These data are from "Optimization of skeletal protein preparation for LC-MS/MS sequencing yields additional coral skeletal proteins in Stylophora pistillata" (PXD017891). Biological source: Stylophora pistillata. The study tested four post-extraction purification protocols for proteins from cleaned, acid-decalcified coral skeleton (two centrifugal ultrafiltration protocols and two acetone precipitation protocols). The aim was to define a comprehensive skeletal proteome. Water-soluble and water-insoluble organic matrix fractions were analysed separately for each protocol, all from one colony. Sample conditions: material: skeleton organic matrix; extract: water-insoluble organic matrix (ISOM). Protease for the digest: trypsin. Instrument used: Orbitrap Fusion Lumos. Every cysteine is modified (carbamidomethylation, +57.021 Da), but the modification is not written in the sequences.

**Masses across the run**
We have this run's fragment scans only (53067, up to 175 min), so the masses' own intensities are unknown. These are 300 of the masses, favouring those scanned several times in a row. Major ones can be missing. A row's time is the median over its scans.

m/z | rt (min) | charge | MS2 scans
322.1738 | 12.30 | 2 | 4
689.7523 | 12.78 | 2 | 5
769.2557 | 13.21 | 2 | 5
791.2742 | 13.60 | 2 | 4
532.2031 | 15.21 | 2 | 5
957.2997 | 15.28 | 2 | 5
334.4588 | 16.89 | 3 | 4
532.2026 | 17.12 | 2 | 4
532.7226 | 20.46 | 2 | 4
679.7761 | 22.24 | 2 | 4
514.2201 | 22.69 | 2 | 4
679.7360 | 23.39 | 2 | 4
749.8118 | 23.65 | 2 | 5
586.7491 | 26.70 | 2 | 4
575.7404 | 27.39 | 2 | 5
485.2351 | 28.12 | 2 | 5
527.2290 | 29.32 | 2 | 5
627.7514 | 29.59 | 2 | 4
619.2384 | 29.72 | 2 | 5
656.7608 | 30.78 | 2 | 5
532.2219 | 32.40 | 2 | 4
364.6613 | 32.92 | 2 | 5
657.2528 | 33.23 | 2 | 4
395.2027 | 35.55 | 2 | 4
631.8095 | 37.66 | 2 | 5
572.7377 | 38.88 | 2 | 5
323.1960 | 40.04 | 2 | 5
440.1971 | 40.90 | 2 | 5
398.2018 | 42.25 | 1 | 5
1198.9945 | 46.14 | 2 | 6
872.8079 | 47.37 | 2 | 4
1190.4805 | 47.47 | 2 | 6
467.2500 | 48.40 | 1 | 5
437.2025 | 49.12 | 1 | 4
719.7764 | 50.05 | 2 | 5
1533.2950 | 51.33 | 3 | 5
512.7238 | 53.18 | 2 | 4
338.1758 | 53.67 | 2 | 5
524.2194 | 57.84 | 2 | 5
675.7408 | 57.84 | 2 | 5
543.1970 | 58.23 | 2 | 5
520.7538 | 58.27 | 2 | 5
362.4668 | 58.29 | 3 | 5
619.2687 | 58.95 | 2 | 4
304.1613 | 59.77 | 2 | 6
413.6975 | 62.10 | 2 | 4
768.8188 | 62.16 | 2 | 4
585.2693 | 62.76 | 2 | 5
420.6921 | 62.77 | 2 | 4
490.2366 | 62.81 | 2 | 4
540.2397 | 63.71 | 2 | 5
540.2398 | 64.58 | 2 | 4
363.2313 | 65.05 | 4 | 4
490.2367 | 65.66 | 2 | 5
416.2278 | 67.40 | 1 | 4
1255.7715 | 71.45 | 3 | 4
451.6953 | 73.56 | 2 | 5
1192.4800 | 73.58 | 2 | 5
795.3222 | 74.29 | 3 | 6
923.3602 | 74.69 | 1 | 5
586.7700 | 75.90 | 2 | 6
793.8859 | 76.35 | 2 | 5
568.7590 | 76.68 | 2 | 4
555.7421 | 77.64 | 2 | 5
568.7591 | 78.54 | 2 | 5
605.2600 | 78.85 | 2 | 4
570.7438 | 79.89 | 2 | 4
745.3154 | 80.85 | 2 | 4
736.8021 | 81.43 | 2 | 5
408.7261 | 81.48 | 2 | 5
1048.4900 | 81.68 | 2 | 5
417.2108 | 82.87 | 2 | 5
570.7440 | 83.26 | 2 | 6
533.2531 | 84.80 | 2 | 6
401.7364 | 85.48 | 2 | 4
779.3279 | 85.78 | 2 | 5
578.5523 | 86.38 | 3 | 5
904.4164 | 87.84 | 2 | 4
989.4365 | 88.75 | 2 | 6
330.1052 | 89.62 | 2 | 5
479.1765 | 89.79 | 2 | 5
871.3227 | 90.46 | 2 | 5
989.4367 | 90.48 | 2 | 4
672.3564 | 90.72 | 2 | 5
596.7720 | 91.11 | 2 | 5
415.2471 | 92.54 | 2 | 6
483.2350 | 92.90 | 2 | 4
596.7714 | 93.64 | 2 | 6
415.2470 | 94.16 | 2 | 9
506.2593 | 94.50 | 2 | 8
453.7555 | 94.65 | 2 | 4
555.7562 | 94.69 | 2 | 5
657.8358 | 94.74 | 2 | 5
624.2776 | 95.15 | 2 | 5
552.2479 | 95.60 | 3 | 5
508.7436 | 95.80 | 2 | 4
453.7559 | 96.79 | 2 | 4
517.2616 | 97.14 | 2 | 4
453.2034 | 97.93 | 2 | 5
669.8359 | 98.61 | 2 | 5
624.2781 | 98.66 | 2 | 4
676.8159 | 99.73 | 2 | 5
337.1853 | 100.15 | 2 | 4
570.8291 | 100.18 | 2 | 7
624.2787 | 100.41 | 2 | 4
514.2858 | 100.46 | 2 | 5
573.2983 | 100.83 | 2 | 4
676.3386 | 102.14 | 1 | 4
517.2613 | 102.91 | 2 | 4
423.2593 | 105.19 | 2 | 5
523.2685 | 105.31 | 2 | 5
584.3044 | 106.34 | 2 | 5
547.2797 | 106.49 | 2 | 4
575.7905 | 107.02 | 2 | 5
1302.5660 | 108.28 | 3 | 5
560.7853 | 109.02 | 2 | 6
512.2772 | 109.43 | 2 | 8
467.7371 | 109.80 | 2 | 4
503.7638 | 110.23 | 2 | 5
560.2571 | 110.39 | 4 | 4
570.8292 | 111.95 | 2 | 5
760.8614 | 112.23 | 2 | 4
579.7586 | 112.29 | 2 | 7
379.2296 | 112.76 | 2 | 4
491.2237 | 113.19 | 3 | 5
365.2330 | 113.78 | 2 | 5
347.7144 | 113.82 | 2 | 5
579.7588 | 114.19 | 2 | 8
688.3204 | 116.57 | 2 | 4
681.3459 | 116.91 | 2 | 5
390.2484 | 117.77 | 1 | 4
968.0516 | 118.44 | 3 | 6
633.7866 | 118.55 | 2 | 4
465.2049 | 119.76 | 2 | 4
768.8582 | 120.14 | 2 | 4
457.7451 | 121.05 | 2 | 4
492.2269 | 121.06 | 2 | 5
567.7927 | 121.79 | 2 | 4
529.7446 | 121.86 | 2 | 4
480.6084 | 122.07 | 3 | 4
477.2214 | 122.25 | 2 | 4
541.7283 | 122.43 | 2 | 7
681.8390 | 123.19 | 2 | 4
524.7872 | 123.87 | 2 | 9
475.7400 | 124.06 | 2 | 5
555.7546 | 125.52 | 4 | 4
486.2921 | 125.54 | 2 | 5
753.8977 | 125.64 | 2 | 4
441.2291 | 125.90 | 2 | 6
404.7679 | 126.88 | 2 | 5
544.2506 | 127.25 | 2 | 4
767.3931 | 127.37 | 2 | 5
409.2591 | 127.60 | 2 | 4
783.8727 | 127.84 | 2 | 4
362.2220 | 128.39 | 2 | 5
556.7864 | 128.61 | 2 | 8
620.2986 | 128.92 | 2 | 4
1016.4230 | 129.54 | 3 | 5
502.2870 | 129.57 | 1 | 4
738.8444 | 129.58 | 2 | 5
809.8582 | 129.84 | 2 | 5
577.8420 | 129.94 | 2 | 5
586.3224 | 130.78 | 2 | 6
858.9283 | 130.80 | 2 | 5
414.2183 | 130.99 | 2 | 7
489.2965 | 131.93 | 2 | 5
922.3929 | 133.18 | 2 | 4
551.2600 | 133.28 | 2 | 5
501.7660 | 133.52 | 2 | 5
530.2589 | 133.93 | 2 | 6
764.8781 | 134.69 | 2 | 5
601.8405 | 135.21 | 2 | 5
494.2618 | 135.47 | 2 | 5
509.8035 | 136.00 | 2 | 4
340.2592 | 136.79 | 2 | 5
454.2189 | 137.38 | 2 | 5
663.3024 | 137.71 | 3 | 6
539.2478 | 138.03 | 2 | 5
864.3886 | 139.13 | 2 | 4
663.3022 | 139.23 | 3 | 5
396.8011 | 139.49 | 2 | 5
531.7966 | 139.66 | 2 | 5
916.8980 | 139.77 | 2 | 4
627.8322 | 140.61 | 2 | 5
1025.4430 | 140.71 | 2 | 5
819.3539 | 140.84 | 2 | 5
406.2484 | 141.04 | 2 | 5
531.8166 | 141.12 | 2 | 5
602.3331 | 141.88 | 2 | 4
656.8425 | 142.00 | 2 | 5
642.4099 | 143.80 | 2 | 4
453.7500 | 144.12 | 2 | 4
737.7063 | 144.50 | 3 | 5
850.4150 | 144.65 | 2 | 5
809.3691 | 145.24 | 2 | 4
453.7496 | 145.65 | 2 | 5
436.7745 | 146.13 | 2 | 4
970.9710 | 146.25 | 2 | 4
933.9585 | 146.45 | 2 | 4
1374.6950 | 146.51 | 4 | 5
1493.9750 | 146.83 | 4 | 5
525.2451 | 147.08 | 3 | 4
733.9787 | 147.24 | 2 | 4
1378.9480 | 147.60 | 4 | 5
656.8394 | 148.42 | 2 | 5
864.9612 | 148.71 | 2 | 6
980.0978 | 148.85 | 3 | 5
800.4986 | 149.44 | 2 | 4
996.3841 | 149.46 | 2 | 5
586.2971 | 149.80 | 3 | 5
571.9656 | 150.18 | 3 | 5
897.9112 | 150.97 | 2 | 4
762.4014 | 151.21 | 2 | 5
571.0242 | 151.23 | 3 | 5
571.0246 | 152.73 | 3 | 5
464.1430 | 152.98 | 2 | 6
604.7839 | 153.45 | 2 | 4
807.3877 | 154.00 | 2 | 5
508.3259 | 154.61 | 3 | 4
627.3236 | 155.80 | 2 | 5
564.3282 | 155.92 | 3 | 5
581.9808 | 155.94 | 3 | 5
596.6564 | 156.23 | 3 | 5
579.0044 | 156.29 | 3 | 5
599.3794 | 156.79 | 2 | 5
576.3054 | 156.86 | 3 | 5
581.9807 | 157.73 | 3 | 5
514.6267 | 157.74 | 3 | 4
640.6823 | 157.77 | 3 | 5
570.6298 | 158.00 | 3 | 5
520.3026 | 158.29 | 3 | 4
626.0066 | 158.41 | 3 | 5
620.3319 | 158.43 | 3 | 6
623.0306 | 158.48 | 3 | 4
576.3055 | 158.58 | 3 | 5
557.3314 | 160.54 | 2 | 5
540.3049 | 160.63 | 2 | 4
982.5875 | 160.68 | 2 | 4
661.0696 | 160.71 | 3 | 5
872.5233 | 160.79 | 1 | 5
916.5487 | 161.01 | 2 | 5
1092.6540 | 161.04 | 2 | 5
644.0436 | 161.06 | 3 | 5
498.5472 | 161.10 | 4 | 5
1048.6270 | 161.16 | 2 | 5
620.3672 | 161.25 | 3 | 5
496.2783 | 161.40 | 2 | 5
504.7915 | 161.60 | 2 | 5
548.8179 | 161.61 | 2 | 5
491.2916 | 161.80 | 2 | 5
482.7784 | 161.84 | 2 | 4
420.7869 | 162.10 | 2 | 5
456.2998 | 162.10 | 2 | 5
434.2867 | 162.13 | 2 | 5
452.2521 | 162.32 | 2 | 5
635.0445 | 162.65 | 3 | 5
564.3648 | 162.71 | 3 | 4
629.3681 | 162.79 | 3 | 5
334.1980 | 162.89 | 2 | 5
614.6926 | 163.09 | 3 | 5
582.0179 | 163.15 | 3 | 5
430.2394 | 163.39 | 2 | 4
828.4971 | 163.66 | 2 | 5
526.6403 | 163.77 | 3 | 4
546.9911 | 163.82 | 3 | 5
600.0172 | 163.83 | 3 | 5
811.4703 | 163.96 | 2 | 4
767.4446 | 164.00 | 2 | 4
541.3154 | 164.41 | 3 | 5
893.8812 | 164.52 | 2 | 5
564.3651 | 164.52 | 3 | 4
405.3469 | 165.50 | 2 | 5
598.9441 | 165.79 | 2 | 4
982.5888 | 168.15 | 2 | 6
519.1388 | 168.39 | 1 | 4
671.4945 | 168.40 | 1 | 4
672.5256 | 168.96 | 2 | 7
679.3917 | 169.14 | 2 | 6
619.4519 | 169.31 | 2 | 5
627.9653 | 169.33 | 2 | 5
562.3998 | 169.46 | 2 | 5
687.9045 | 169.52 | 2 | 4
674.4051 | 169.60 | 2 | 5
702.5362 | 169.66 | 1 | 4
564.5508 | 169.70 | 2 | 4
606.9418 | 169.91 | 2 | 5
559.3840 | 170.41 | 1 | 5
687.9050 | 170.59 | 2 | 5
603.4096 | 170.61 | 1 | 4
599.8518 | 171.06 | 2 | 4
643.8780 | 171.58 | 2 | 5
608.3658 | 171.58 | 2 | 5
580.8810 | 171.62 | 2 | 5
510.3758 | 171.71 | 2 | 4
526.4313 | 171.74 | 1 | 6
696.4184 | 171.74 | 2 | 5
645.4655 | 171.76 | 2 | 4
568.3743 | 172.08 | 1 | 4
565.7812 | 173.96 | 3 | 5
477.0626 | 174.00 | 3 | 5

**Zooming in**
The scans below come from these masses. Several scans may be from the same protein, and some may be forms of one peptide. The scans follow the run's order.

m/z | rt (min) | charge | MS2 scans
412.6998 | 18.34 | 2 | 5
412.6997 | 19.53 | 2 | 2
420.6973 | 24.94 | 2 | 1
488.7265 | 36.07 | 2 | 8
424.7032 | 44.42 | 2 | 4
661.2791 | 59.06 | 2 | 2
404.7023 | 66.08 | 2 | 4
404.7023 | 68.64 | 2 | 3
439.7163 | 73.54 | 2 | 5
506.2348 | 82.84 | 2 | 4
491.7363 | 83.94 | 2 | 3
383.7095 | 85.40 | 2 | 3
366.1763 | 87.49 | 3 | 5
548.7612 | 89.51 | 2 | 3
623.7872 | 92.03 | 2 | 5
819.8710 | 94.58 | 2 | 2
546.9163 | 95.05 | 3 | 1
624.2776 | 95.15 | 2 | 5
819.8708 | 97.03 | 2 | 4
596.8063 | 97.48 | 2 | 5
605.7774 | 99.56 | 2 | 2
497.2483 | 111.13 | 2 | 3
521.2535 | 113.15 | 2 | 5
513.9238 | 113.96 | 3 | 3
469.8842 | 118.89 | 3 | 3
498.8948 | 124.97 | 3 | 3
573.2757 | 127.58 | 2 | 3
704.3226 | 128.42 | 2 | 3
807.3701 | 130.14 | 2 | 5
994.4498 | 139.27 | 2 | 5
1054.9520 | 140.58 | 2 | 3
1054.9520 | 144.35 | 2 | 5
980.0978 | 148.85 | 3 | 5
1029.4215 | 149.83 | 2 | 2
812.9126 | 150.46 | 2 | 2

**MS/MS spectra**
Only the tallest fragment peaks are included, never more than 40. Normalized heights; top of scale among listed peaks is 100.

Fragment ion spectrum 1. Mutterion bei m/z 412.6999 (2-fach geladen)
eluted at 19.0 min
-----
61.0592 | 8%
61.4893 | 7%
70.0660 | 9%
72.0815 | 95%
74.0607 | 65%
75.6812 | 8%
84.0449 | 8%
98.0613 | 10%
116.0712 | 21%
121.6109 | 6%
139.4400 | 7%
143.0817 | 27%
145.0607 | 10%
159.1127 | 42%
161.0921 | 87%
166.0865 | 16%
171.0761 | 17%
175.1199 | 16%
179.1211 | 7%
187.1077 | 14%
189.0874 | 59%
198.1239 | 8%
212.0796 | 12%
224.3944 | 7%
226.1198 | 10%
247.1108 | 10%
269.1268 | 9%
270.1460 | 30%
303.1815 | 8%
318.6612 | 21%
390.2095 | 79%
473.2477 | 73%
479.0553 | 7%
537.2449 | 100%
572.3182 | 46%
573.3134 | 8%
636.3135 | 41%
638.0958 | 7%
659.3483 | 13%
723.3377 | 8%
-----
Fragment matches:
| m/z | ion |
|---|---|
| 72.08 | V immonium |
| 74.06 | a1 |
| 84.04 | Q-NH3 immonium |
| 159.11 | internal SV-CO |
| 161.09 | a2 |
| 171.08 | b2-H2O |
| 175.12 | y1 |
| 187.11 | internal SV |
| 189.09 | b2 |
| 247.11 | internal VM(+15.99) |
| 269.13 | y4²⁺ |
| 270.15 | b3-H2O |
| 303.18 | y2 |
| 318.66 | y5²⁺ |
| 390.21 | y3 |
| 473.25 | y4-CH4SO |
| 537.24 | y4 |
| 572.32 | y5-CH4SO |
| 636.31 | y5 |
| 659.35 | y6-CH4SO |
| 723.34 | y6 |
First choice: TSVM(+15.99)SQR - 99%

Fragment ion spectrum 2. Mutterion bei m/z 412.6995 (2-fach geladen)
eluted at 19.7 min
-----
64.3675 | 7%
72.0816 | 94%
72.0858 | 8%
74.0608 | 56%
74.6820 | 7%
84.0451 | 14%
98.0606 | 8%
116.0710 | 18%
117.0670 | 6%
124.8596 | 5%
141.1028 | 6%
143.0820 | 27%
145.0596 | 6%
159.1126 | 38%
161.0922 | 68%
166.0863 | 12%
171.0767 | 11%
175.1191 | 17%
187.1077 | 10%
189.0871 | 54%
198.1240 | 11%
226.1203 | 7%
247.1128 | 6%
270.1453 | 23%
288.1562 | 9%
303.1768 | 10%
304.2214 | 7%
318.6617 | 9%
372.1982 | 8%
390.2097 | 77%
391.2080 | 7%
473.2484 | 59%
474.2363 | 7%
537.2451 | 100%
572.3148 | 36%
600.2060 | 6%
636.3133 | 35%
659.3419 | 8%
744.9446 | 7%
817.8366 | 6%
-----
Same precursor as scan 1. Recurring here: that scan's b2, y1, y2, y3, y4, y5 and y5²⁺.
Fragment matches:
| m/z | ion |
|---|---|
| 72.08 | V immonium |
| 74.06 | a1 |
| 84.05 | Q-NH3 immonium |
| 159.11 | internal SV-CO |
| 161.09 | a2 |
| 171.08 | b2-H2O |
| 175.12 | y1 |
| 187.11 | internal SV |
| 189.09 | b2 |
| 247.11 | internal VM(+15.99) |
| 270.15 | b3-H2O |
| 288.16 | b3 |
| 303.18 | y2 |
| 318.66 | y5²⁺ |
| 372.20 | y3-H2O |
| 390.21 | y3 |
| 473.25 | y4-CH4SO |
| 537.25 | y4 |
| 572.31 | y5-CH4SO |
| 636.31 | y5 |
First choice: TSVM(+15.99)SQR - 99%

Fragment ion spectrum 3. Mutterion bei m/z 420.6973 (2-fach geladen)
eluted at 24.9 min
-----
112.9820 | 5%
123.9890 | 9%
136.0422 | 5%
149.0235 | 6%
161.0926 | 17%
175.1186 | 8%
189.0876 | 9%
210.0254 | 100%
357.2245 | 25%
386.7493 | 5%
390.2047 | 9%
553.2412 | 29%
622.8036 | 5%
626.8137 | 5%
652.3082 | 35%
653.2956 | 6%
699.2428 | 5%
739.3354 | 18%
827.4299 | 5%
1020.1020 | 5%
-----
Relative to scan 1, this peptide measures about 15.99 Da heavier. Shared peaks include that scan's b2, y1 and y3. Shifted by that mass: scan 1's y4 to 553.24, y5 to 652.31, y6 to 739.34.
Fragment matches:
| m/z | ion |
|---|---|
| 161.09 | a2 |
| 175.12 | y1 |
| 189.09 | b2 |
| 390.20 | y3 |
| 553.24 | y4 |
| 652.31 | y5 |
| 739.34 | y6 |
First choice: TSVM(+31.99)SQR - 90%

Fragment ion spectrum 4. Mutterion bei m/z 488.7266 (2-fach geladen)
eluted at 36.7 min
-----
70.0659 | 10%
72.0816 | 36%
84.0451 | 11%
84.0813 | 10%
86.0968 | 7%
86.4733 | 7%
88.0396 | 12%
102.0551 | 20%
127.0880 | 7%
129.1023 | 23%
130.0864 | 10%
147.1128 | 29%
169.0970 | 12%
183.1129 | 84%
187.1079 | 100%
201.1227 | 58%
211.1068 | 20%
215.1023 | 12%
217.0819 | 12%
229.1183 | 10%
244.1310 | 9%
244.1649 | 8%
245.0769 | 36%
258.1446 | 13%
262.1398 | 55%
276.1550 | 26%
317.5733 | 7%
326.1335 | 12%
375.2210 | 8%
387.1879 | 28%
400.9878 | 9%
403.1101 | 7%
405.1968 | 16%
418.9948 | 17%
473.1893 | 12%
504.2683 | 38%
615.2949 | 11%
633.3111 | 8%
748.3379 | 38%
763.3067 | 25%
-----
Fragment matches:
| m/z | ion |
|---|---|
| 72.08 | V immonium |
| 84.05 | E-H2O immonium |
| 84.08 | K-NH3 immonium |
| 88.04 | D immonium |
| 102.06 | a1 |
| 129.10 | y1-H2O |
| 130.09 | y1-NH3 |
| 147.11 | y1 |
| 187.11 | internal VD-CO |
| 201.12 | a2 |
| 211.11 | b2-H2O |
| 215.10 | internal VD |
| 217.08 | internal DE-CO |
| 229.12 | b2 |
| 245.08 | internal DE |
| 258.14 | y2-H2O |
| 276.16 | y2 |
| 326.13 | b3-H2O |
| 387.19 | y3-H2O |
| 405.20 | y3 |
| 473.19 | b4 |
| 504.27 | y4 |
| 615.29 | y5-H2O |
| 633.31 | y5 |
| 748.34 | y6 |
First choice: EVDEVEEK - 99%

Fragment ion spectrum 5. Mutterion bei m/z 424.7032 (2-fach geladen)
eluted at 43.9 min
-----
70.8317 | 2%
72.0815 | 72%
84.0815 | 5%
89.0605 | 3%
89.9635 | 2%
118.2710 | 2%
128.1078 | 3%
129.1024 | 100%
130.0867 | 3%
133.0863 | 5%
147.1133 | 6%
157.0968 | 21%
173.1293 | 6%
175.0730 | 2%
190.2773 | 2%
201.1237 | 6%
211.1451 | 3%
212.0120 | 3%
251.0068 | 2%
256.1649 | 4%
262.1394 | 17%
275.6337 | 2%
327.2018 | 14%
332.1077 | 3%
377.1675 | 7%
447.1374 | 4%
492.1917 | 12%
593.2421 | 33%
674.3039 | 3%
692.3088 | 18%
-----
Fragment matches:
| m/z | ion |
|---|---|
| 72.08 | V immonium |
| 84.08 | K-NH3 immonium |
| 129.10 | a2 |
| 130.09 | y1-NH3 |
| 147.11 | y1 |
| 157.10 | b2 |
| 173.13 | internal VT-CO |
| 201.12 | internal VT |
| 256.16 | b3 |
| 262.14 | y2 |
| 332.11 | internal TDD |
| 377.17 | y3 |
| 447.14 | internal TDDD |
| 492.19 | y4 |
| 593.24 | y5 |
| 674.30 | y6-H2O |
| 692.31 | y6 |
First choice: GVVTDDDK - 99%

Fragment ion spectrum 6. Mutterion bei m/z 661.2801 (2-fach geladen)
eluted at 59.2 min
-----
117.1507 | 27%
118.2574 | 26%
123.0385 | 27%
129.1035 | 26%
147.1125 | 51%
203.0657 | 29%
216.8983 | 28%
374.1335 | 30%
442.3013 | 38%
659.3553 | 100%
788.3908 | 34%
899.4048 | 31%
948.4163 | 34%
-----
Fragment matches:
| m/z | ion |
|---|---|
| 129.10 | y1-H2O |
| 147.11 | y1 |
| 203.07 | b2 |
| 374.13 | b4 |
| 442.30 | y4 |
| 659.36 | y6 |
| 788.39 | y7 |
| 948.42 | y8 |
First choice: DSGNCEGCPVVK - 99%

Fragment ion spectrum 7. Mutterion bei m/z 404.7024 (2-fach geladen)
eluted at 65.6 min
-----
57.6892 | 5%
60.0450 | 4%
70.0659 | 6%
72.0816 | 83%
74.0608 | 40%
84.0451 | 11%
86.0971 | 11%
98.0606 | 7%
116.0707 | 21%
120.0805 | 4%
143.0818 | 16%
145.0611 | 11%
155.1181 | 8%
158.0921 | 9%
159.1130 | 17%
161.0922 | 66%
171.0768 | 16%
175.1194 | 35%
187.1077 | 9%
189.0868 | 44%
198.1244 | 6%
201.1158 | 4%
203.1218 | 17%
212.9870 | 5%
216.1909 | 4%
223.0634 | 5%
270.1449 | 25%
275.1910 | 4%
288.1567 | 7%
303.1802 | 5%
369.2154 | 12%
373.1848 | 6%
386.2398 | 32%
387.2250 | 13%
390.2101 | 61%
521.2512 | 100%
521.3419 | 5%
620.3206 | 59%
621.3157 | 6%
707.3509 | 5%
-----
Relative to scan 2, the neutral mass is about 15.99 Da lighter. Recurring here: scan 2's b2, b3, y1, y2 and y3. Shifted by that mass: that scan's y4 to 521.25, y5 to 620.32.
Fragment matches:
| m/z | ion |
|---|---|
| 60.05 | S immonium |
| 72.08 | V immonium |
| 74.06 | a1 |
| 84.05 | Q-NH3 immonium |
| 158.09 | y1-NH3 |
| 159.11 | internal SV-CO |
| 161.09 | a2 |
| 171.08 | b2-H2O |
| 175.12 | y1 |
| 187.11 | internal SV |
| 189.09 | b2 |
| 270.14 | b3-H2O |
| 288.16 | b3 |
| 303.18 | y2 |
| 373.18 | y3-NH3 |
| 390.21 | y3 |
| 521.25 | y4 |
| 620.32 | y5 |
| 707.35 | y6 |
First choice: TSVMSQR - 99%

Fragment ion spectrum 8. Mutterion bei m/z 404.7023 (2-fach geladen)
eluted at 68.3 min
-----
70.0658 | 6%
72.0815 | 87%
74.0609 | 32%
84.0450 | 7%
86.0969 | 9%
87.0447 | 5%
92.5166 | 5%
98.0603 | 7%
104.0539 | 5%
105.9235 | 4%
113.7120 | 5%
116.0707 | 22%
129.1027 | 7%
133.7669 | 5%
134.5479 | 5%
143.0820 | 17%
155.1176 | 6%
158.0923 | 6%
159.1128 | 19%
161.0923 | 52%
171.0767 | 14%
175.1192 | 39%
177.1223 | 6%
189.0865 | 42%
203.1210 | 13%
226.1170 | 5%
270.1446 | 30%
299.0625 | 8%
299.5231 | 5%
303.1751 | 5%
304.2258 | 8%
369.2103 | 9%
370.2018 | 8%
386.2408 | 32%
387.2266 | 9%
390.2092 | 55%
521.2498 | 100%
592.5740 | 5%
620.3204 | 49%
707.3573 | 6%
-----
Same precursor as scan 7, but 3 min later. Recurring here: that scan's b2, y1, y2, y3, y4, y5 and y6.
Fragment matches:
| m/z | ion |
|---|---|
| 72.08 | V immonium |
| 74.06 | a1 |
| 84.05 | Q-NH3 immonium |
| 104.05 | M immonium |
| 158.09 | y1-NH3 |
| 161.09 | a2 |
| 171.08 | b2-H2O |
| 175.12 | y1 |
| 189.09 | b2 |
| 270.14 | b3-H2O |
| 303.18 | y2 |
| 390.21 | y3 |
| 521.25 | y4 |
| 620.32 | y5 |
| 707.36 | y6 |
First choice: TSVMSQR - 99%

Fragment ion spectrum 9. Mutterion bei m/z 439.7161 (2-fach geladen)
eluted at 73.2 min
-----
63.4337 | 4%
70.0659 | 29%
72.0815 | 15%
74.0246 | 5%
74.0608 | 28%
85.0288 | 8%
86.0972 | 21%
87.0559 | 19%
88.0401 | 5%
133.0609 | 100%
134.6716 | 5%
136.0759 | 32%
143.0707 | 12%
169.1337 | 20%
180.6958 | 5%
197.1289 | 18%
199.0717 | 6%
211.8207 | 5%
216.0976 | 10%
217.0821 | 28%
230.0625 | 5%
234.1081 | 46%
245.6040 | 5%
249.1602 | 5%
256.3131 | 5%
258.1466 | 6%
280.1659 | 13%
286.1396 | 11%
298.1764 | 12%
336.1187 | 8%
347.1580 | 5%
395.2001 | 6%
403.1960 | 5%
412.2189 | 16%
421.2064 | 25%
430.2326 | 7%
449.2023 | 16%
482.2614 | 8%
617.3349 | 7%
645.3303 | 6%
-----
Fragment matches:
| m/z | ion |
|---|---|
| 70.07 | P immonium |
| 72.08 | V immonium |
| 74.06 | T immonium |
| 86.10 | L/I immonium |
| 87.06 | N immonium |
| 88.04 | D immonium |
| 133.06 | y1 |
| 136.08 | Y immonium |
| 169.13 | internal PV-CO |
| 197.13 | internal PV |
| 216.10 | y2-H2O |
| 217.08 | y2-NH3 |
| 234.11 | y2 |
| 280.17 | internal PVT-H2O |
| 286.14 | internal DGL |
| 298.18 | internal PVT |
| 336.12 | b3 |
| 412.22 | y4-H2O |
| 421.21 | a4 |
| 430.23 | y4 |
| 449.20 | b4 |
| 645.33 | b6 |
First choice: YDGLPVTN - 95%

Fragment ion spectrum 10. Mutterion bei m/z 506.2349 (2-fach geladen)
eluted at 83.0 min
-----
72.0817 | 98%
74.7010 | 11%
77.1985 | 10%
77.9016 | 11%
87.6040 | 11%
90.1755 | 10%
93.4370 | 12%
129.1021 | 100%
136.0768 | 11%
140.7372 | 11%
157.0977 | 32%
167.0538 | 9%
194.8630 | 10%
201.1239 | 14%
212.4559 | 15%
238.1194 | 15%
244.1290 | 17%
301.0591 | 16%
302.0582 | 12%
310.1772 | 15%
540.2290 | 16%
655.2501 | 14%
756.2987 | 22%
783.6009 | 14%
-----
Relative to scan 5, the neutral mass is about 163.06 Da heavier. Shared peaks include scan 5's b2. Shifted by that mass: that scan's y1 to 310.18 (y2 here), y3 to 540.23 (y4 here), y4 to 655.25 (y5 here), y5 to 756.30 (y6 here).
Fragment matches:
| m/z | ion |
|---|---|
| 72.08 | V immonium |
| 129.10 | a2 |
| 136.08 | Y immonium |
| 157.10 | b2 |
| 201.12 | internal VT |
| 244.13 | internal DK |
| 310.18 | y2 |
| 540.23 | y4 |
| 655.25 | y5 |
| 756.30 | y6 |
First choice: GVVTDDDKY - 99%

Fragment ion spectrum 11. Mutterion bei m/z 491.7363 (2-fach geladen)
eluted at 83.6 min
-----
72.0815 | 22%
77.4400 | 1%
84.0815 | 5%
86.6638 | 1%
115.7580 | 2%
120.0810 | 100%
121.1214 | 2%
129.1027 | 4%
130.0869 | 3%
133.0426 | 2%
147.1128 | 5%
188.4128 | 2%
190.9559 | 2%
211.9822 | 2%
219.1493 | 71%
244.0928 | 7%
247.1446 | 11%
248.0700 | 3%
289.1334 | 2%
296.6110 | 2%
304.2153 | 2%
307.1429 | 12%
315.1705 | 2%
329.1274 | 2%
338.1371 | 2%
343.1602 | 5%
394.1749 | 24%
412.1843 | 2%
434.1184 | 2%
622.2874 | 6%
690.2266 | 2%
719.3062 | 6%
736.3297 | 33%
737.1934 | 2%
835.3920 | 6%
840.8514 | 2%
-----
Fragment matches:
| m/z | ion |
|---|---|
| 72.08 | V immonium |
| 84.08 | K-NH3 immonium |
| 120.08 | F immonium |
| 129.10 | y1-H2O |
| 130.09 | y1-NH3 |
| 133.04 | C(cam) immonium |
| 147.11 | y1 |
| 219.15 | a2 |
| 244.09 | internal NE |
| 247.14 | b2 |
| 248.07 | internal SC |
| 289.13 | y2-H2O |
| 307.14 | y2 |
| 343.16 | internal VNE |
| 394.17 | y3 |
| 622.29 | y5 |
| 719.31 | y6-NH3 |
| 736.33 | y6 |
| 835.39 | y7 |
First choice: FVNEVSCK - 99%

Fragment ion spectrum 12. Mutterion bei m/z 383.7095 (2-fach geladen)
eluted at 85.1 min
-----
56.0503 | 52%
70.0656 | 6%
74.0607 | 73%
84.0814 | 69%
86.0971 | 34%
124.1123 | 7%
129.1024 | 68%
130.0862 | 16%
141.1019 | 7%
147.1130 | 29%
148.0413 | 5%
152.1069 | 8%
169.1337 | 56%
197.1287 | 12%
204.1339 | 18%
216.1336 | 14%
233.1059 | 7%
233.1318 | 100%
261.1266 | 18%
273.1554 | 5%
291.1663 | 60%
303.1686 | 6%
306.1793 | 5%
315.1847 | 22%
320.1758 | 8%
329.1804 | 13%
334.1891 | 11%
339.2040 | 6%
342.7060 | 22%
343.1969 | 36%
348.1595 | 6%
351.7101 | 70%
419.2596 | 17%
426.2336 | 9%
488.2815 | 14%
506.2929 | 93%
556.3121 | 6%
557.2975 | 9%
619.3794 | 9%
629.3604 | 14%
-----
Fragment matches:
| m/z | ion |
|---|---|
| 84.08 | K-NH3 immonium |
| 86.10 | L/I immonium |
| 129.10 | y1-H2O |
| 130.09 | y1-NH3 |
| 147.11 | y1 |
| 197.13 | b2-CH4SO |
| 204.13 | y2 |
| 216.13 | internal SK |
| 233.13 | a2 |
| 261.13 | b2 |
| 273.16 | y3-H2O |
| 291.17 | y3 |
| 303.17 | internal SKS |
| 348.16 | b3 |
| 351.71 | precursor-CH4SO²⁺ |
| 419.26 | y4 |
| 488.28 | y5-H2O |
| 506.29 | y5 |
| 556.31 | b6-CH4SO |
| 619.38 | y6 |
First choice: M(+15.99)LSKSGK - 99%

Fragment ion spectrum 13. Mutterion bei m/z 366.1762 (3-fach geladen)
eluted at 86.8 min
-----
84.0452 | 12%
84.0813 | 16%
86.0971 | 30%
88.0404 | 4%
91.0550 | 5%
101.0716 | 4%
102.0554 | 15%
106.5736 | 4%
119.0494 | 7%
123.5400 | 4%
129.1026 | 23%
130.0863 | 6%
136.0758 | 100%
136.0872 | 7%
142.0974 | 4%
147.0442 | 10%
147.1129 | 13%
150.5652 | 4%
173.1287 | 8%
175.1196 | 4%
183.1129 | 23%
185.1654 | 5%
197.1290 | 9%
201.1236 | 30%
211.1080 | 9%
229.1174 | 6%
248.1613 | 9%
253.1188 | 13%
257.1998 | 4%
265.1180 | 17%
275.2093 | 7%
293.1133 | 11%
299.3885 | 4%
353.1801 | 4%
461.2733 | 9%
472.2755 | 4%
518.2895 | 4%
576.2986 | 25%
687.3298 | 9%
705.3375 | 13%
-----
Fragment matches:
| m/z | ion |
|---|---|
| 84.05 | E-H2O immonium |
| 84.08 | K-NH3 immonium |
| 88.04 | D immonium |
| 102.06 | E immonium |
| 129.10 | y1-H2O |
| 130.09 | y1-NH3 |
| 136.08 | Y immonium |
| 147.11 | y1 |
| 201.12 | internal EV-CO |
| 211.11 | internal EV-H2O |
| 229.12 | internal EV |
| 257.20 | y2-H2O |
| 265.12 | a2 |
| 275.21 | y2 |
| 293.11 | b2 |
| 353.18 | y6²⁺ |
| 461.27 | y4 |
| 576.30 | y5 |
| 687.33 | y6-H2O |
| 705.34 | y6 |
First choice: YEVEDGEKK - 99%

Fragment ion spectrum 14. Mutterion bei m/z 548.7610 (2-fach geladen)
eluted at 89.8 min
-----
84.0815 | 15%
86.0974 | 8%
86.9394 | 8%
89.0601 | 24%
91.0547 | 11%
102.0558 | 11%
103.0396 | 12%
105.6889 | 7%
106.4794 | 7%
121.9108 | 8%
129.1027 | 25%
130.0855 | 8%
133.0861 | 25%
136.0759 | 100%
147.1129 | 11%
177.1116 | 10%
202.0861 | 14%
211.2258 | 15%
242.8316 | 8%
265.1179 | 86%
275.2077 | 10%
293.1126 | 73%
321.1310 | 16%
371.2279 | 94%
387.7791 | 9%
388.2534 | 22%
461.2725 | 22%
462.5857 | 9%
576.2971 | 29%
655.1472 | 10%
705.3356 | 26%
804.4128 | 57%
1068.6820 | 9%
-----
Same neutral mass as scan 13, at another charge, but 3 min later. Recurring here: scan 13's b2, y1, y2, y4, y5 and y6.
Fragment matches:
| m/z | ion |
|---|---|
| 84.08 | K-NH3 immonium |
| 102.06 | E immonium |
| 129.10 | y1-H2O |
| 130.09 | y1-NH3 |
| 136.08 | Y immonium |
| 147.11 | y1 |
| 265.12 | a2 |
| 275.21 | y2 |
| 293.11 | b2 |
| 461.27 | y4 |
| 576.30 | y5 |
| 705.34 | y6 |
| 804.41 | y7 |
First choice: YEVEDGEKK - 99%

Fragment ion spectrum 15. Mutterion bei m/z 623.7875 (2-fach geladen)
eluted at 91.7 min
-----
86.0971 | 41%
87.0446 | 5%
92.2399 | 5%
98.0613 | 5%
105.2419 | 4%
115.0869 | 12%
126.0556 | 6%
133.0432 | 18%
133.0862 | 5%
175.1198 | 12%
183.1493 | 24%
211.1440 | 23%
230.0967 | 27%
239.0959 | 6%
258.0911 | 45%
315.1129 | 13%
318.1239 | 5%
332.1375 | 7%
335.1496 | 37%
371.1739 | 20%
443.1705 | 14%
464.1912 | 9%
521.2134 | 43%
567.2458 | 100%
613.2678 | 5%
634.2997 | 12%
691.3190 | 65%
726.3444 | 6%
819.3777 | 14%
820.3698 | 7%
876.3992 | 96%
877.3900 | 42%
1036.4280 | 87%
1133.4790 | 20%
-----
Fragment matches:
| m/z | ion |
|---|---|
| 86.10 | L/I immonium |
| 133.04 | C(cam) immonium |
| 175.12 | y1 |
| 183.15 | a2 |
| 211.14 | b2 |
| 230.10 | internal PC-CO |
| 258.09 | internal PC |
| 315.11 | internal PCG |
| 318.12 | y2-NH3 |
| 335.15 | y2 |
| 371.17 | b3 |
| 443.17 | internal PCGQ |
| 464.19 | y3 |
| 521.21 | y4 |
| 567.25 | y10²⁺ |
| 634.30 | y5 |
| 691.32 | y6 |
| 819.38 | y7 |
| 876.40 | y8 |
| 1036.43 | y9 |
| 1133.48 | y10 |
First choice: IPCGQGLGECR - 99%

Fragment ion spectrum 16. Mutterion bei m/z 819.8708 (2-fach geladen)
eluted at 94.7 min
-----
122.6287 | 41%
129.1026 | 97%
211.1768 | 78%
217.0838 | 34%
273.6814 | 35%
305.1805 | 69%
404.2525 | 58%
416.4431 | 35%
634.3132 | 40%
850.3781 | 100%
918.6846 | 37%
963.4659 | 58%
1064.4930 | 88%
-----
Fragment matches:
| m/z | ion |
|---|---|
| 129.10 | y1-H2O |
| 217.08 | internal TD |
| 305.18 | y3 |
| 404.25 | y4 |
| 634.31 | y6 |
| 850.38 | y8 |
| 963.47 | y9 |
| 1064.49 | y10 |
First choice: SDDEKTITDDDVSAK - 90%

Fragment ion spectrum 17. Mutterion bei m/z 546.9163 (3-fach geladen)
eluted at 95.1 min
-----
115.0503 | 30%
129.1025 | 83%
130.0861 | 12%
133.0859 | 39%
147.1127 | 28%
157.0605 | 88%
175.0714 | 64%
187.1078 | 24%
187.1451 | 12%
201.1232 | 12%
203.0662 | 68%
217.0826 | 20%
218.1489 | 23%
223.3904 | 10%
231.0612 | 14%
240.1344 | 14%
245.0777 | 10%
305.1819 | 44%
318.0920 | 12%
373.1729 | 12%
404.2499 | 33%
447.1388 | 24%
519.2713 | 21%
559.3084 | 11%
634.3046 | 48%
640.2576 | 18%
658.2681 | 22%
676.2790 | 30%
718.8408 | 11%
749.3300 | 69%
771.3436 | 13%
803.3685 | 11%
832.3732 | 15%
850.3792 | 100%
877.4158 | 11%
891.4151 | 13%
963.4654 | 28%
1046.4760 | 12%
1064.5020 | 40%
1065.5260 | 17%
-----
The same neutral mass as scan 16, at another charge and at about the same time. Shared peaks include that scan's y3, y4, y6, y8, y9 and y10.
Fragment matches:
| m/z | ion |
|---|---|
| 129.10 | y1-H2O |
| 130.09 | y1-NH3 |
| 147.11 | y1 |
| 175.07 | a2 |
| 187.11 | internal VS |
| 201.12 | y2-NH3 |
| 203.07 | b2 |
| 217.08 | internal TD |
| 218.15 | y2 |
| 231.06 | internal DD |
| 245.08 | internal DE |
| 305.18 | y3 |
| 318.09 | b3 |
| 373.17 | internal DEK |
| 404.25 | y4 |
| 447.14 | b4 |
| 634.30 | y6 |
| 658.27 | b6-H2O |
| 676.28 | b6 |
| 718.84 | y13²⁺ |
| 749.33 | y7 |
| 832.37 | y8-H2O |
| 850.38 | y8 |
| 963.47 | y9 |
| 1064.50 | y10 |
First choice: SDDEKTITDDDVSAK - 99%

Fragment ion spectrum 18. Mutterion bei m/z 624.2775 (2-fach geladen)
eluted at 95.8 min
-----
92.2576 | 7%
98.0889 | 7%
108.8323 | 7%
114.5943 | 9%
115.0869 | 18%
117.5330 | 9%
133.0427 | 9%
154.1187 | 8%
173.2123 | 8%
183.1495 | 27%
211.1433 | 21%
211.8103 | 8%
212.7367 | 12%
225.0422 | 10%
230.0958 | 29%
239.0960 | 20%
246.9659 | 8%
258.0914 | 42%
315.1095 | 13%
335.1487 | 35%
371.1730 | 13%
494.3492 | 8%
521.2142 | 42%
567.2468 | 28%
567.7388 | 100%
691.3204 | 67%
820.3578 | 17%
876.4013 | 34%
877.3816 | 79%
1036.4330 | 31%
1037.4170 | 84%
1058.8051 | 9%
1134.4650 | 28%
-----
Relative to scan 15, the neutral mass is about 0.98 Da heavier. Shared peaks include that scan's b2, b3, y2, y4 and y6. Moved by the same mass, divided by the ion's charge: scan 15's y7 to 820.36, y8 to 877.38, y9 to 1037.42, y10 to 1134.47, y10²⁺ to 567.74.
Fragment matches:
| m/z | ion |
|---|---|
| 133.04 | C(cam) immonium |
| 183.15 | a2 |
| 211.14 | b2 |
| 230.10 | internal PC-CO |
| 258.09 | internal PC |
| 315.11 | internal PCG |
| 335.15 | y2 |
| 371.17 | b3 |
| 521.21 | y4 |
| 567.74 | y10²⁺ |
| 691.32 | y6 |
| 820.36 | y7 |
| 877.38 | y8 |
| 1037.42 | y9 |
| 1134.47 | y10 |
First choice: IPCGQ(+0.98)GLGECR - 99%

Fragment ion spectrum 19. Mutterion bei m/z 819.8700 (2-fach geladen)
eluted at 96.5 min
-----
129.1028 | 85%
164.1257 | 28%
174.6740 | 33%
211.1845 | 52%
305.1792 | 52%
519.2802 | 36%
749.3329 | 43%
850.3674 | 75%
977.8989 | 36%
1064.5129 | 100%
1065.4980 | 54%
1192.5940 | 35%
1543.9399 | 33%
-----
The same precursor as scan 16, but 2 min later. Recurring here: that scan's y3, y8 and y10.
Fragment matches:
| m/z | ion |
|---|---|
| 129.10 | y1-H2O |
| 305.18 | y3 |
| 519.28 | y5 |
| 749.33 | y7 |
| 850.37 | y8 |
| 1064.51 | y10 |
| 1192.59 | y11 |
First choice: SDDEKTITDDDVSAK - 90%

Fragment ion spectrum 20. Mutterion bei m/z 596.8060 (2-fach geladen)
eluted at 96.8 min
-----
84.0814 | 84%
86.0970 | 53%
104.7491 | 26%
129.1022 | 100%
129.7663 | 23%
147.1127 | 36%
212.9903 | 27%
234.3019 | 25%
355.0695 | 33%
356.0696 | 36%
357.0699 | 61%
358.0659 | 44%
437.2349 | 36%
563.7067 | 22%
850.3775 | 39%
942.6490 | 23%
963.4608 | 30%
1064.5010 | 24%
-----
Compared with scan 16, this peptide measures about 446.13 Da lighter. The peaks in common include that scan's y8, y9 and y10.
Fragment matches:
| m/z | ion |
|---|---|
| 84.08 | K-NH3 immonium |
| 86.10 | L/I immonium |
| 129.10 | y1-H2O |
| 147.11 | y1 |
| 850.38 | y8 |
| 963.46 | y9 |
| 1064.50 | y10 |
First choice: KTITDDDVSAK - 90%

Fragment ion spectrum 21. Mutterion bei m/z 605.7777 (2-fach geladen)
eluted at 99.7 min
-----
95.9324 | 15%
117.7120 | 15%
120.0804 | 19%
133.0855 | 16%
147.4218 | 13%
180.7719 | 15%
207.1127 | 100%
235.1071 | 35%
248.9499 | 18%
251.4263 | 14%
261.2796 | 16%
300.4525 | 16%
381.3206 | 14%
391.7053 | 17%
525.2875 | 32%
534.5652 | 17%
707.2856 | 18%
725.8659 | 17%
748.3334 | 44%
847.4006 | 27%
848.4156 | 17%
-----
Fragment matches:
| m/z | ion |
|---|---|
| 120.08 | F immonium |
| 207.11 | a2 |
| 235.11 | b2 |
| 707.29 | b6 |
| 748.33 | y6 |
| 847.40 | y7 |
First choice: SFEVDEVEEK - 80% or something else - 20%

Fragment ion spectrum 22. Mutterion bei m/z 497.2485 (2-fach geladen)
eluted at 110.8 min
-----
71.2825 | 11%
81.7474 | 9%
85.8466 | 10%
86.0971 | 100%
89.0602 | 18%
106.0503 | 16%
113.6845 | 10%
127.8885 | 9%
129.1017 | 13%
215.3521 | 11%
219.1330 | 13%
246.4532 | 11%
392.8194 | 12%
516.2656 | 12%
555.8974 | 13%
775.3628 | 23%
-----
Fragment matches:
| m/z | ion |
|---|---|
| 86.10 | L/I immonium |
| 106.05 | y1 |
| 219.13 | y2 |
| 516.27 | y5 |
| 775.36 | b7 |
First choice: SKDFPAEIS - 65% or something else - 35%

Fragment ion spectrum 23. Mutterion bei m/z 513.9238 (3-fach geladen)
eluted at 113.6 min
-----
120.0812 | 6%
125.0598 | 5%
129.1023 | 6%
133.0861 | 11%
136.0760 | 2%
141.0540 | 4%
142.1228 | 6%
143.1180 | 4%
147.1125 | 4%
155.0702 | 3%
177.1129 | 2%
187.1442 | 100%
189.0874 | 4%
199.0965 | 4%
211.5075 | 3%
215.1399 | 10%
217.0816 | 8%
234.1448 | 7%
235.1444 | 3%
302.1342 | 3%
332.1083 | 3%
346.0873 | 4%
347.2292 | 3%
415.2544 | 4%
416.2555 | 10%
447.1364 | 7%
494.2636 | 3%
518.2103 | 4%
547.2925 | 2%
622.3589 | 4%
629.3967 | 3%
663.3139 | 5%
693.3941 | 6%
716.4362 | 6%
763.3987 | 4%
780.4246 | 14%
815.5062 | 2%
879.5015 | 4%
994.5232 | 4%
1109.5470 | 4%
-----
Fragment matches:
| m/z | ion |
|---|---|
| 129.10 | y1-H2O |
| 147.11 | y1 |
| 187.14 | a2 |
| 189.09 | internal TD-CO |
| 215.14 | b2 |
| 217.08 | internal TD |
| 234.14 | y2 |
| 302.13 | internal DVS |
| 332.11 | internal TDD |
| 346.09 | internal DDD |
| 347.23 | y3 |
| 447.14 | internal TDDD |
| 494.26 | y4 |
| 622.36 | y5 |
| 629.40 | y6-CH4SO |
| 663.31 | y12²⁺ |
| 693.39 | y6 |
| 763.40 | y7-NH3 |
| 780.42 | y7 |
| 879.50 | y8 |
| 994.52 | y9 |
| 1109.55 | y10 |
First choice: TITDDDVSAKM(+15.99)LSK - 99%

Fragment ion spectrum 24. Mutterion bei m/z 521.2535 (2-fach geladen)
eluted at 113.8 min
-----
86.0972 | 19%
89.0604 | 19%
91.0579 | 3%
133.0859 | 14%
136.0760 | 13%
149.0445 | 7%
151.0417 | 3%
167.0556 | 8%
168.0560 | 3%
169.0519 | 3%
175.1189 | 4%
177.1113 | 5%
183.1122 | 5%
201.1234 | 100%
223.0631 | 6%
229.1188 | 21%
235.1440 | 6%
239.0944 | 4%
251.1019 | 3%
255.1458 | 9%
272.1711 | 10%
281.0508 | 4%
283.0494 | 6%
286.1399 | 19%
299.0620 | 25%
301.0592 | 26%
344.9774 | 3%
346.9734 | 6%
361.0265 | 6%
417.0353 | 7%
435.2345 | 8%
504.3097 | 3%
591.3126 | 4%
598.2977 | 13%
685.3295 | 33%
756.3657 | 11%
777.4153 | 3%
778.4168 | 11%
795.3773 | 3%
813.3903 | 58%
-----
Fragment matches:
| m/z | ion |
|---|---|
| 86.10 | L/I immonium |
| 136.08 | Y immonium |
| 175.12 | y1 |
| 201.12 | a2 |
| 229.12 | b2 |
| 251.10 | internal SY |
| 255.15 | y2-NH3 |
| 272.17 | y2 |
| 286.14 | b3 |
| 435.23 | y3 |
| 598.30 | y4 |
| 685.33 | y5 |
| 756.37 | y6 |
| 795.38 | y7-H2O |
| 813.39 | y7 |
First choice: DLGASYYPR - 99%

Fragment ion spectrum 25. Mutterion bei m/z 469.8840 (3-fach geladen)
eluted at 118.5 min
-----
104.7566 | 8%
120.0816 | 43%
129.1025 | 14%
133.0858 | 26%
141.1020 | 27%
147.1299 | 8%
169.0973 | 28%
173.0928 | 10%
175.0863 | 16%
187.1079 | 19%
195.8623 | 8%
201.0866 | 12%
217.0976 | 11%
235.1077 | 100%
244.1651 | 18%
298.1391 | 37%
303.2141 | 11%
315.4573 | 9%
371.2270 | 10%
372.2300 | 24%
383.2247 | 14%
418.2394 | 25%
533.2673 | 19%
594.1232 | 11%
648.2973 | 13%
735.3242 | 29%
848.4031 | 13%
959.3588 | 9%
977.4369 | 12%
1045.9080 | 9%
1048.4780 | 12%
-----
Fragment matches:
| m/z | ion |
|---|---|
| 120.08 | F immonium |
| 129.10 | y1-H2O |
| 141.10 | internal PA-CO |
| 169.10 | internal PA |
| 173.09 | internal AE-CO |
| 201.09 | internal AE |
| 235.11 | a2 |
| 298.14 | internal PAE |
| 303.21 | y2 |
| 418.24 | y3 |
| 533.27 | y4 |
| 648.30 | y5 |
| 735.32 | y6 |
| 848.40 | y7 |
| 977.44 | y8 |
| 1048.48 | y9 |
First choice: DFPAEISDDDRK - 99%

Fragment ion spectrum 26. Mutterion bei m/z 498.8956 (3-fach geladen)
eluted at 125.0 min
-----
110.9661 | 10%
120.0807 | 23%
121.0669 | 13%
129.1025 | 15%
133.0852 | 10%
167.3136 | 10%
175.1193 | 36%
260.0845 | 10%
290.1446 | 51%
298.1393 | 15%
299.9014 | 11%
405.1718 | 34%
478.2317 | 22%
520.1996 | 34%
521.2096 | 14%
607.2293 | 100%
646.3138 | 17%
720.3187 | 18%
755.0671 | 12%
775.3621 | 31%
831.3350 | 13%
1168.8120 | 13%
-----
Fragment matches:
| m/z | ion |
|---|---|
| 120.08 | F immonium |
| 175.12 | y1 |
| 290.14 | y2 |
| 298.14 | internal PAE |
| 405.17 | y3 |
| 478.23 | b4 |
| 520.20 | y4 |
| 607.23 | y5 |
| 646.31 | b6 |
| 720.32 | y6 |
| 775.36 | b7 |
| 831.34 | y7-H2O |
First choice: SKDFPAEISDDDR - 99%

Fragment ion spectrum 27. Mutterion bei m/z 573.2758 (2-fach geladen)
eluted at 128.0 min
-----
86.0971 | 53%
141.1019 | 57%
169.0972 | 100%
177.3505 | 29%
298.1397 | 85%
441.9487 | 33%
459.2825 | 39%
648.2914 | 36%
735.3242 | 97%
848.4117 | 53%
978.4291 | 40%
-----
Relative to scan 25, this peptide measures about 262.09 Da lighter. Shared peaks include scan 25's y5, y6 and y7.
Fragment matches:
| m/z | ion |
|---|---|
| 86.10 | L/I immonium |
| 141.10 | a2 |
| 169.10 | b2 |
| 298.14 | b3 |
| 648.29 | y5 |
| 735.32 | y6 |
| 848.41 | y7 |
First choice: PAEISDDDRK - 85% or something else - 15%

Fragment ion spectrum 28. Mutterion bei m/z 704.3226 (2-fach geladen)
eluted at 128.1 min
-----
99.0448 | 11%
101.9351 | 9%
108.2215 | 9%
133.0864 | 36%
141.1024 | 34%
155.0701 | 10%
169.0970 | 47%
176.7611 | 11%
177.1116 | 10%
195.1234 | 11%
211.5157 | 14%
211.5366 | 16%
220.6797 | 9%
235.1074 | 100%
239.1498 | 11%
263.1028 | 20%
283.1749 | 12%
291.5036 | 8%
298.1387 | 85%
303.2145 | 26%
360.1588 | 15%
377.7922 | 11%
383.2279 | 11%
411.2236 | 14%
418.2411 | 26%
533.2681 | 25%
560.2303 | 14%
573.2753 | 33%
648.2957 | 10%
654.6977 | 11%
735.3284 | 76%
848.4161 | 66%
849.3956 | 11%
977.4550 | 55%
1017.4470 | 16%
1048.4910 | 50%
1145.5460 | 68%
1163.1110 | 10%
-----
The same neutral mass as scan 25, at another charge, but 10 min later. The peaks in common include that scan's y2, y3, y4, y5, y6, y7, y8 and y9.
Fragment matches:
| m/z | ion |
|---|---|
| 141.10 | internal PA-CO |
| 169.10 | internal PA |
| 235.11 | a2 |
| 263.10 | b2 |
| 298.14 | internal PAE |
| 303.21 | y2 |
| 360.16 | b3 |
| 411.22 | internal PAEI |
| 418.24 | y3 |
| 533.27 | y4 |
| 560.23 | b5 |
| 573.28 | y10²⁺ |
| 648.30 | y5 |
| 735.33 | y6 |
| 848.42 | y7 |
| 977.46 | y8 |
| 1048.49 | y9 |
| 1145.55 | y10 |
First choice: DFPAEISDDDRK - 99%

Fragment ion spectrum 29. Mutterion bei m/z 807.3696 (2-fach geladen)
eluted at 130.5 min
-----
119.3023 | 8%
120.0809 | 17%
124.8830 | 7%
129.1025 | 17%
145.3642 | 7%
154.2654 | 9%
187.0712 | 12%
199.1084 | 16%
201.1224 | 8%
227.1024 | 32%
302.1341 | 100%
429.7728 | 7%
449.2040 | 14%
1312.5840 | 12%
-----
Fragment matches:
| m/z | ion |
|---|---|
| 120.08 | F immonium |
| 129.10 | a2 |
| 187.07 | y2-H2O |
| 199.11 | internal PE-CO |
| 201.12 | internal VT |
| 227.10 | internal PE |
| 302.13 | y3 |
| 449.20 | y4 |
| 1312.58 | b12 |
First choice: GVVTDDDKYTAFPEG - 60% or something else - 40%

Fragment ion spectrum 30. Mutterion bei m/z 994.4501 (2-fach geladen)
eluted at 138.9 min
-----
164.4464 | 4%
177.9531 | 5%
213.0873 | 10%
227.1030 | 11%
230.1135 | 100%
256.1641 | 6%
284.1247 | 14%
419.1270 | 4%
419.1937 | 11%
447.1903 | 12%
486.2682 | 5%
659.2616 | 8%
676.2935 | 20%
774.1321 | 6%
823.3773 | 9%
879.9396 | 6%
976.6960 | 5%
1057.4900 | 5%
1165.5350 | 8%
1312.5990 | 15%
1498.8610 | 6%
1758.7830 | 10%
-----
Fragment matches:
| m/z | ion |
|---|---|
| 213.09 | y2-NH3 |
| 227.10 | internal PE |
| 230.11 | y2 |
| 256.16 | b3 |
| 284.12 | internal PEG |
| 447.19 | internal PEGY |
| 659.26 | y6-NH3 |
| 676.29 | y6 |
| 1165.54 | b11 |
| 1312.60 | b12 |
| 1758.78 | b16 |
First choice: GVVTDDDKYTAFPEGYPN - 60% or something else - 40%

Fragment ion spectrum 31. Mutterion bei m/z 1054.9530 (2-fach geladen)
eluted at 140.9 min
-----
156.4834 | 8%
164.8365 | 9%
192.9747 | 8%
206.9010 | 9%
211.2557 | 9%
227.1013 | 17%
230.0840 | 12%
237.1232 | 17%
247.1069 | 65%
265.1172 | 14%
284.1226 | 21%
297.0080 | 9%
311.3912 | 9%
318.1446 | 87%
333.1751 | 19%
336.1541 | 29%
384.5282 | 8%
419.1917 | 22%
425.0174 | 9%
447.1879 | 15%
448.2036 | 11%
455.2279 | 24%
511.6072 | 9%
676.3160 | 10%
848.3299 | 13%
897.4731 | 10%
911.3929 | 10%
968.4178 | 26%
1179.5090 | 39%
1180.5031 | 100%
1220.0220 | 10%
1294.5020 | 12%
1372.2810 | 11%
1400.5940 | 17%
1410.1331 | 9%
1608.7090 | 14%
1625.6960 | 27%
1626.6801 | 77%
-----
Fragment matches:
| m/z | ion |
|---|---|
| 227.10 | internal PE |
| 237.12 | a2 |
| 247.11 | b2-H2O |
| 265.12 | b2 |
| 284.12 | internal PEG |
| 318.14 | b3-H2O |
| 333.18 | y3 |
| 336.15 | b3 |
| 447.19 | internal PEGY |
| 448.20 | y4 |
| 676.32 | y6 |
| 911.39 | b8-H2O |
| 968.42 | y8 |
| 1180.50 | y10 |
| 1400.59 | y12 |
| 1626.68 | y14 |
First choice: YTAFPEGYPN(+0.98)YEVEDGEK - 98%

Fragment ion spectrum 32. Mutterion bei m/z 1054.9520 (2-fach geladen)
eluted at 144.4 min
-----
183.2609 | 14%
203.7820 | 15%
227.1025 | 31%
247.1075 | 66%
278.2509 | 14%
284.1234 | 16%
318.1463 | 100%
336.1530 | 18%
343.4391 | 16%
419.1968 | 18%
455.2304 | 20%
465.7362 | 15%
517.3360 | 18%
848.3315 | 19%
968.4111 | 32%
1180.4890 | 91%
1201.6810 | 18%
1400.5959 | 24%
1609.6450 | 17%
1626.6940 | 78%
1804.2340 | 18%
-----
The same precursor as scan 31, but 3 min later. Shared peaks include that scan's b3, y8, y10, y12 and y14.
Fragment matches:
| m/z | ion |
|---|---|
| 227.10 | internal PE |
| 247.11 | b2-H2O |
| 284.12 | internal PEG |
| 318.15 | b3-H2O |
| 336.15 | b3 |
| 968.41 | y8 |
| 1180.49 | y10 |
| 1400.60 | y12 |
| 1609.65 | y14-NH3 |
| 1626.69 | y14 |
First choice: YTAFPEGYPN(+0.98)YEVEDGEK - 90%

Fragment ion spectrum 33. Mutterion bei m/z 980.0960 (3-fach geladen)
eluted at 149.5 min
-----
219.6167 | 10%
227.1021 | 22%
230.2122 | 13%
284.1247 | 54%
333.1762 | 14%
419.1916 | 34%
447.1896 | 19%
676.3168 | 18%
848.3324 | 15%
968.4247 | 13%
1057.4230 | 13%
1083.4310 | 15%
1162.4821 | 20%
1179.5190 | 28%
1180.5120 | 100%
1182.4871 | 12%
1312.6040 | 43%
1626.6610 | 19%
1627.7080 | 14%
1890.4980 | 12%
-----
Compared with scan 31, the neutral mass is about 829.37 Da heavier. The peaks in common include that scan's y3, y6, y8, y10 and y14.
Fragment matches:
| m/z | ion |
|---|---|
| 227.10 | internal PE |
| 284.12 | internal PEG |
| 333.18 | y3 |
| 447.19 | internal PEGY |
| 676.32 | y6 |
| 968.42 | y8 |
| 1083.43 | y9 |
| 1162.48 | y10-H2O |
| 1180.51 | y10 |
| 1312.60 | b12 |
| 1626.66 | y14 |
First choice: GVVTDDDKYTAFPEGYPN(+0.98)YEVEDGEK - 60% or something else - 40%

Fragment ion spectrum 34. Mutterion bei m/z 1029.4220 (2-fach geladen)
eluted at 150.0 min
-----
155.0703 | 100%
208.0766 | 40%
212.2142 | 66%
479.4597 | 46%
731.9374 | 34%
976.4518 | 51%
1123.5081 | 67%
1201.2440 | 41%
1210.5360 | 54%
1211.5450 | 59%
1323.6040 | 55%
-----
Fragment matches:
| m/z | ion |
|---|---|
| 976.45 | y8 |
| 1123.51 | y9 |
| 1210.54 | y10 |
| 1211.55 | y10+i |
First choice: DDN(+0.98)EEMLSFEVDEVEEK - 60% or something else - 40%

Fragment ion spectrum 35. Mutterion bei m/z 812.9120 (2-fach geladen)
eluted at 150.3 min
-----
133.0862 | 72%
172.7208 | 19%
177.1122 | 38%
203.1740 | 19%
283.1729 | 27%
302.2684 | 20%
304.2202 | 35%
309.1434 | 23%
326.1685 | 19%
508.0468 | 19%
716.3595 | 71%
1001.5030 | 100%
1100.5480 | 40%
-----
Fragment matches:
| m/z | ion |
|---|---|
| 326.17 | internal LDP |
| 716.36 | y6 |
| 1001.50 | y9 |
| 1100.55 | y10 |
First choice: DLGPAAVGLDPSDLER - 60% or something else - 40%

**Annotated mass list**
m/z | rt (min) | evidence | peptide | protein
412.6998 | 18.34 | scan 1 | TSVM(+15.99)SQR | Uncharacterized protein (A0A2B4RVF2)
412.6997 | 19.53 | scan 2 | TSVM(+15.99)SQR | Uncharacterized protein (A0A2B4RVF2)
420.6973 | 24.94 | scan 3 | TSVM(+31.99)SQR | Uncharacterized protein (A0A2B4RVF2)
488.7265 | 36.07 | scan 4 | EVDEVEEK | Uncharacterized protein (A0A2B4SQ90)
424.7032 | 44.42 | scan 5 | GVVTDDDK | Uncharacterized protein (A0A2B4SQ90)
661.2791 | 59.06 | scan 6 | DSGNCEGCPVVK | Uncharacterized protein (A0A2B4RVF2)
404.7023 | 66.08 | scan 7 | TSVMSQR | Uncharacterized protein (A0A2B4RVF2)
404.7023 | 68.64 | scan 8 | TSVMSQR | Uncharacterized protein (A0A2B4RVF2)
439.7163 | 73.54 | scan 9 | YDGLPVTN | Uncharacterized protein (A0A2B4SQ90)
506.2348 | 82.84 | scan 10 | GVVTDDDKY | Uncharacterized protein (A0A2B4SQ90)
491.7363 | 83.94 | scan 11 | FVNEVSCK | Uncharacterized protein (A0A2B4RVF2)
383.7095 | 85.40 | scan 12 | M(+15.99)LSKSGK | Uncharacterized protein (A0A2B4SQ90)
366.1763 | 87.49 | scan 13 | YEVEDGEKK | Uncharacterized protein (A0A2B4SQ90)
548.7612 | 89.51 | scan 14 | YEVEDGEKK | Uncharacterized protein (A0A2B4SQ90)
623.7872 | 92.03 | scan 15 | IPCGQGLGECR | Uncharacterized protein (A0A2B4RVF2)
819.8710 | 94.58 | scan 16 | SDDEKTITDDDVSAK | Uncharacterized protein (A0A2B4SQ90)
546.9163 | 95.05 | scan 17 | SDDEKTITDDDVSAK | Uncharacterized protein (A0A2B4SQ90)
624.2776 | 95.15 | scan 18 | IPCGQ(+0.98)GLGECR | Uncharacterized protein (A0A2B4RVF2)
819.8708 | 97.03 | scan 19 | SDDEKTITDDDVSAK | Uncharacterized protein (A0A2B4SQ90)
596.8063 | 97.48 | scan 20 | KTITDDDVSAK | Uncharacterized protein (A0A2B4SQ90)
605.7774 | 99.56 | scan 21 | SFEVDEVEEK (uncertain) | Uncharacterized protein (A0A2B4SQ90), if the peptide is right
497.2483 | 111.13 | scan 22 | SKDFPAEIS (uncertain) | Uncharacterized protein (A0A2B4SQ90), if the peptide is right
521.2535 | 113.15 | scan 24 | DLGASYYPR | Uncharacterized protein (A0A2B4RVF2)
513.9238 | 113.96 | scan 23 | TITDDDVSAKM(+15.99)LSK | Uncharacterized protein (A0A2B4SQ90)
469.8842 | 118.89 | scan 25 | DFPAEISDDDRK | Uncharacterized protein (A0A2B4SQ90)
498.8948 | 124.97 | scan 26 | SKDFPAEISDDDR | Uncharacterized protein (A0A2B4SQ90)
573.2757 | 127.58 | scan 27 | PAEISDDDRK | Uncharacterized protein (A0A2B4SQ90)
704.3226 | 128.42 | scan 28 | DFPAEISDDDRK | Uncharacterized protein (A0A2B4SQ90)
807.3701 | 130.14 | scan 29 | GVVTDDDKYTAFPEG (uncertain) | Uncharacterized protein (A0A2B4SQ90), if the peptide is right
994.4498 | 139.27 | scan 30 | GVVTDDDKYTAFPEGYPN (uncertain) | Uncharacterized protein (A0A2B4SQ90), if the peptide is right
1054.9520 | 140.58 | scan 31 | YTAFPEGYPN(+0.98)YEVEDGEK | Uncharacterized protein (A0A2B4SQ90)
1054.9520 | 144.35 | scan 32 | YTAFPEGYPN(+0.98)YEVEDGEK | Uncharacterized protein (A0A2B4SQ90)
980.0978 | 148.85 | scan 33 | GVVTDDDKYTAFPEGYPN(+0.98)YEVEDGEK (uncertain) | Uncharacterized protein (A0A2B4SQ90), if the peptide is right
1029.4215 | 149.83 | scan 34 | DDN(+0.98)EEMLSFEVDEVEEK (uncertain) | Uncharacterized protein (A0A2B4SQ90), if the peptide is right
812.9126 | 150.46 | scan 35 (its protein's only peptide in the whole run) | DLGPAAVGLDPSDLER (uncertain) | Otoa, if the peptide is right (rests on one peptide)

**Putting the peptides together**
- Scans 1, 2, 3, 6, 7, 8, 11, 15, 18 and 24: 5 peptides of Uncharacterized protein (AWC38_SpisGene13927, A0A2B4RVF2). These scans cover residues 103-131 and 135-152 of its 184 residues.
- Scans 4, 5, 9, 10, 12, 13, 14, 16, 17, 19, 20, 23, 25, 26, 27, 28, 31 and 32: 13 peptides of Uncharacterized protein (AWC38_SpisGene4534, A0A2B4SQ90). These scans cover residues 32-53, 102-109, 143-150, 226-239 and 286-312 of its 363 residues. Scans 21, 22, 29, 30, 33 and 34 may belong here too.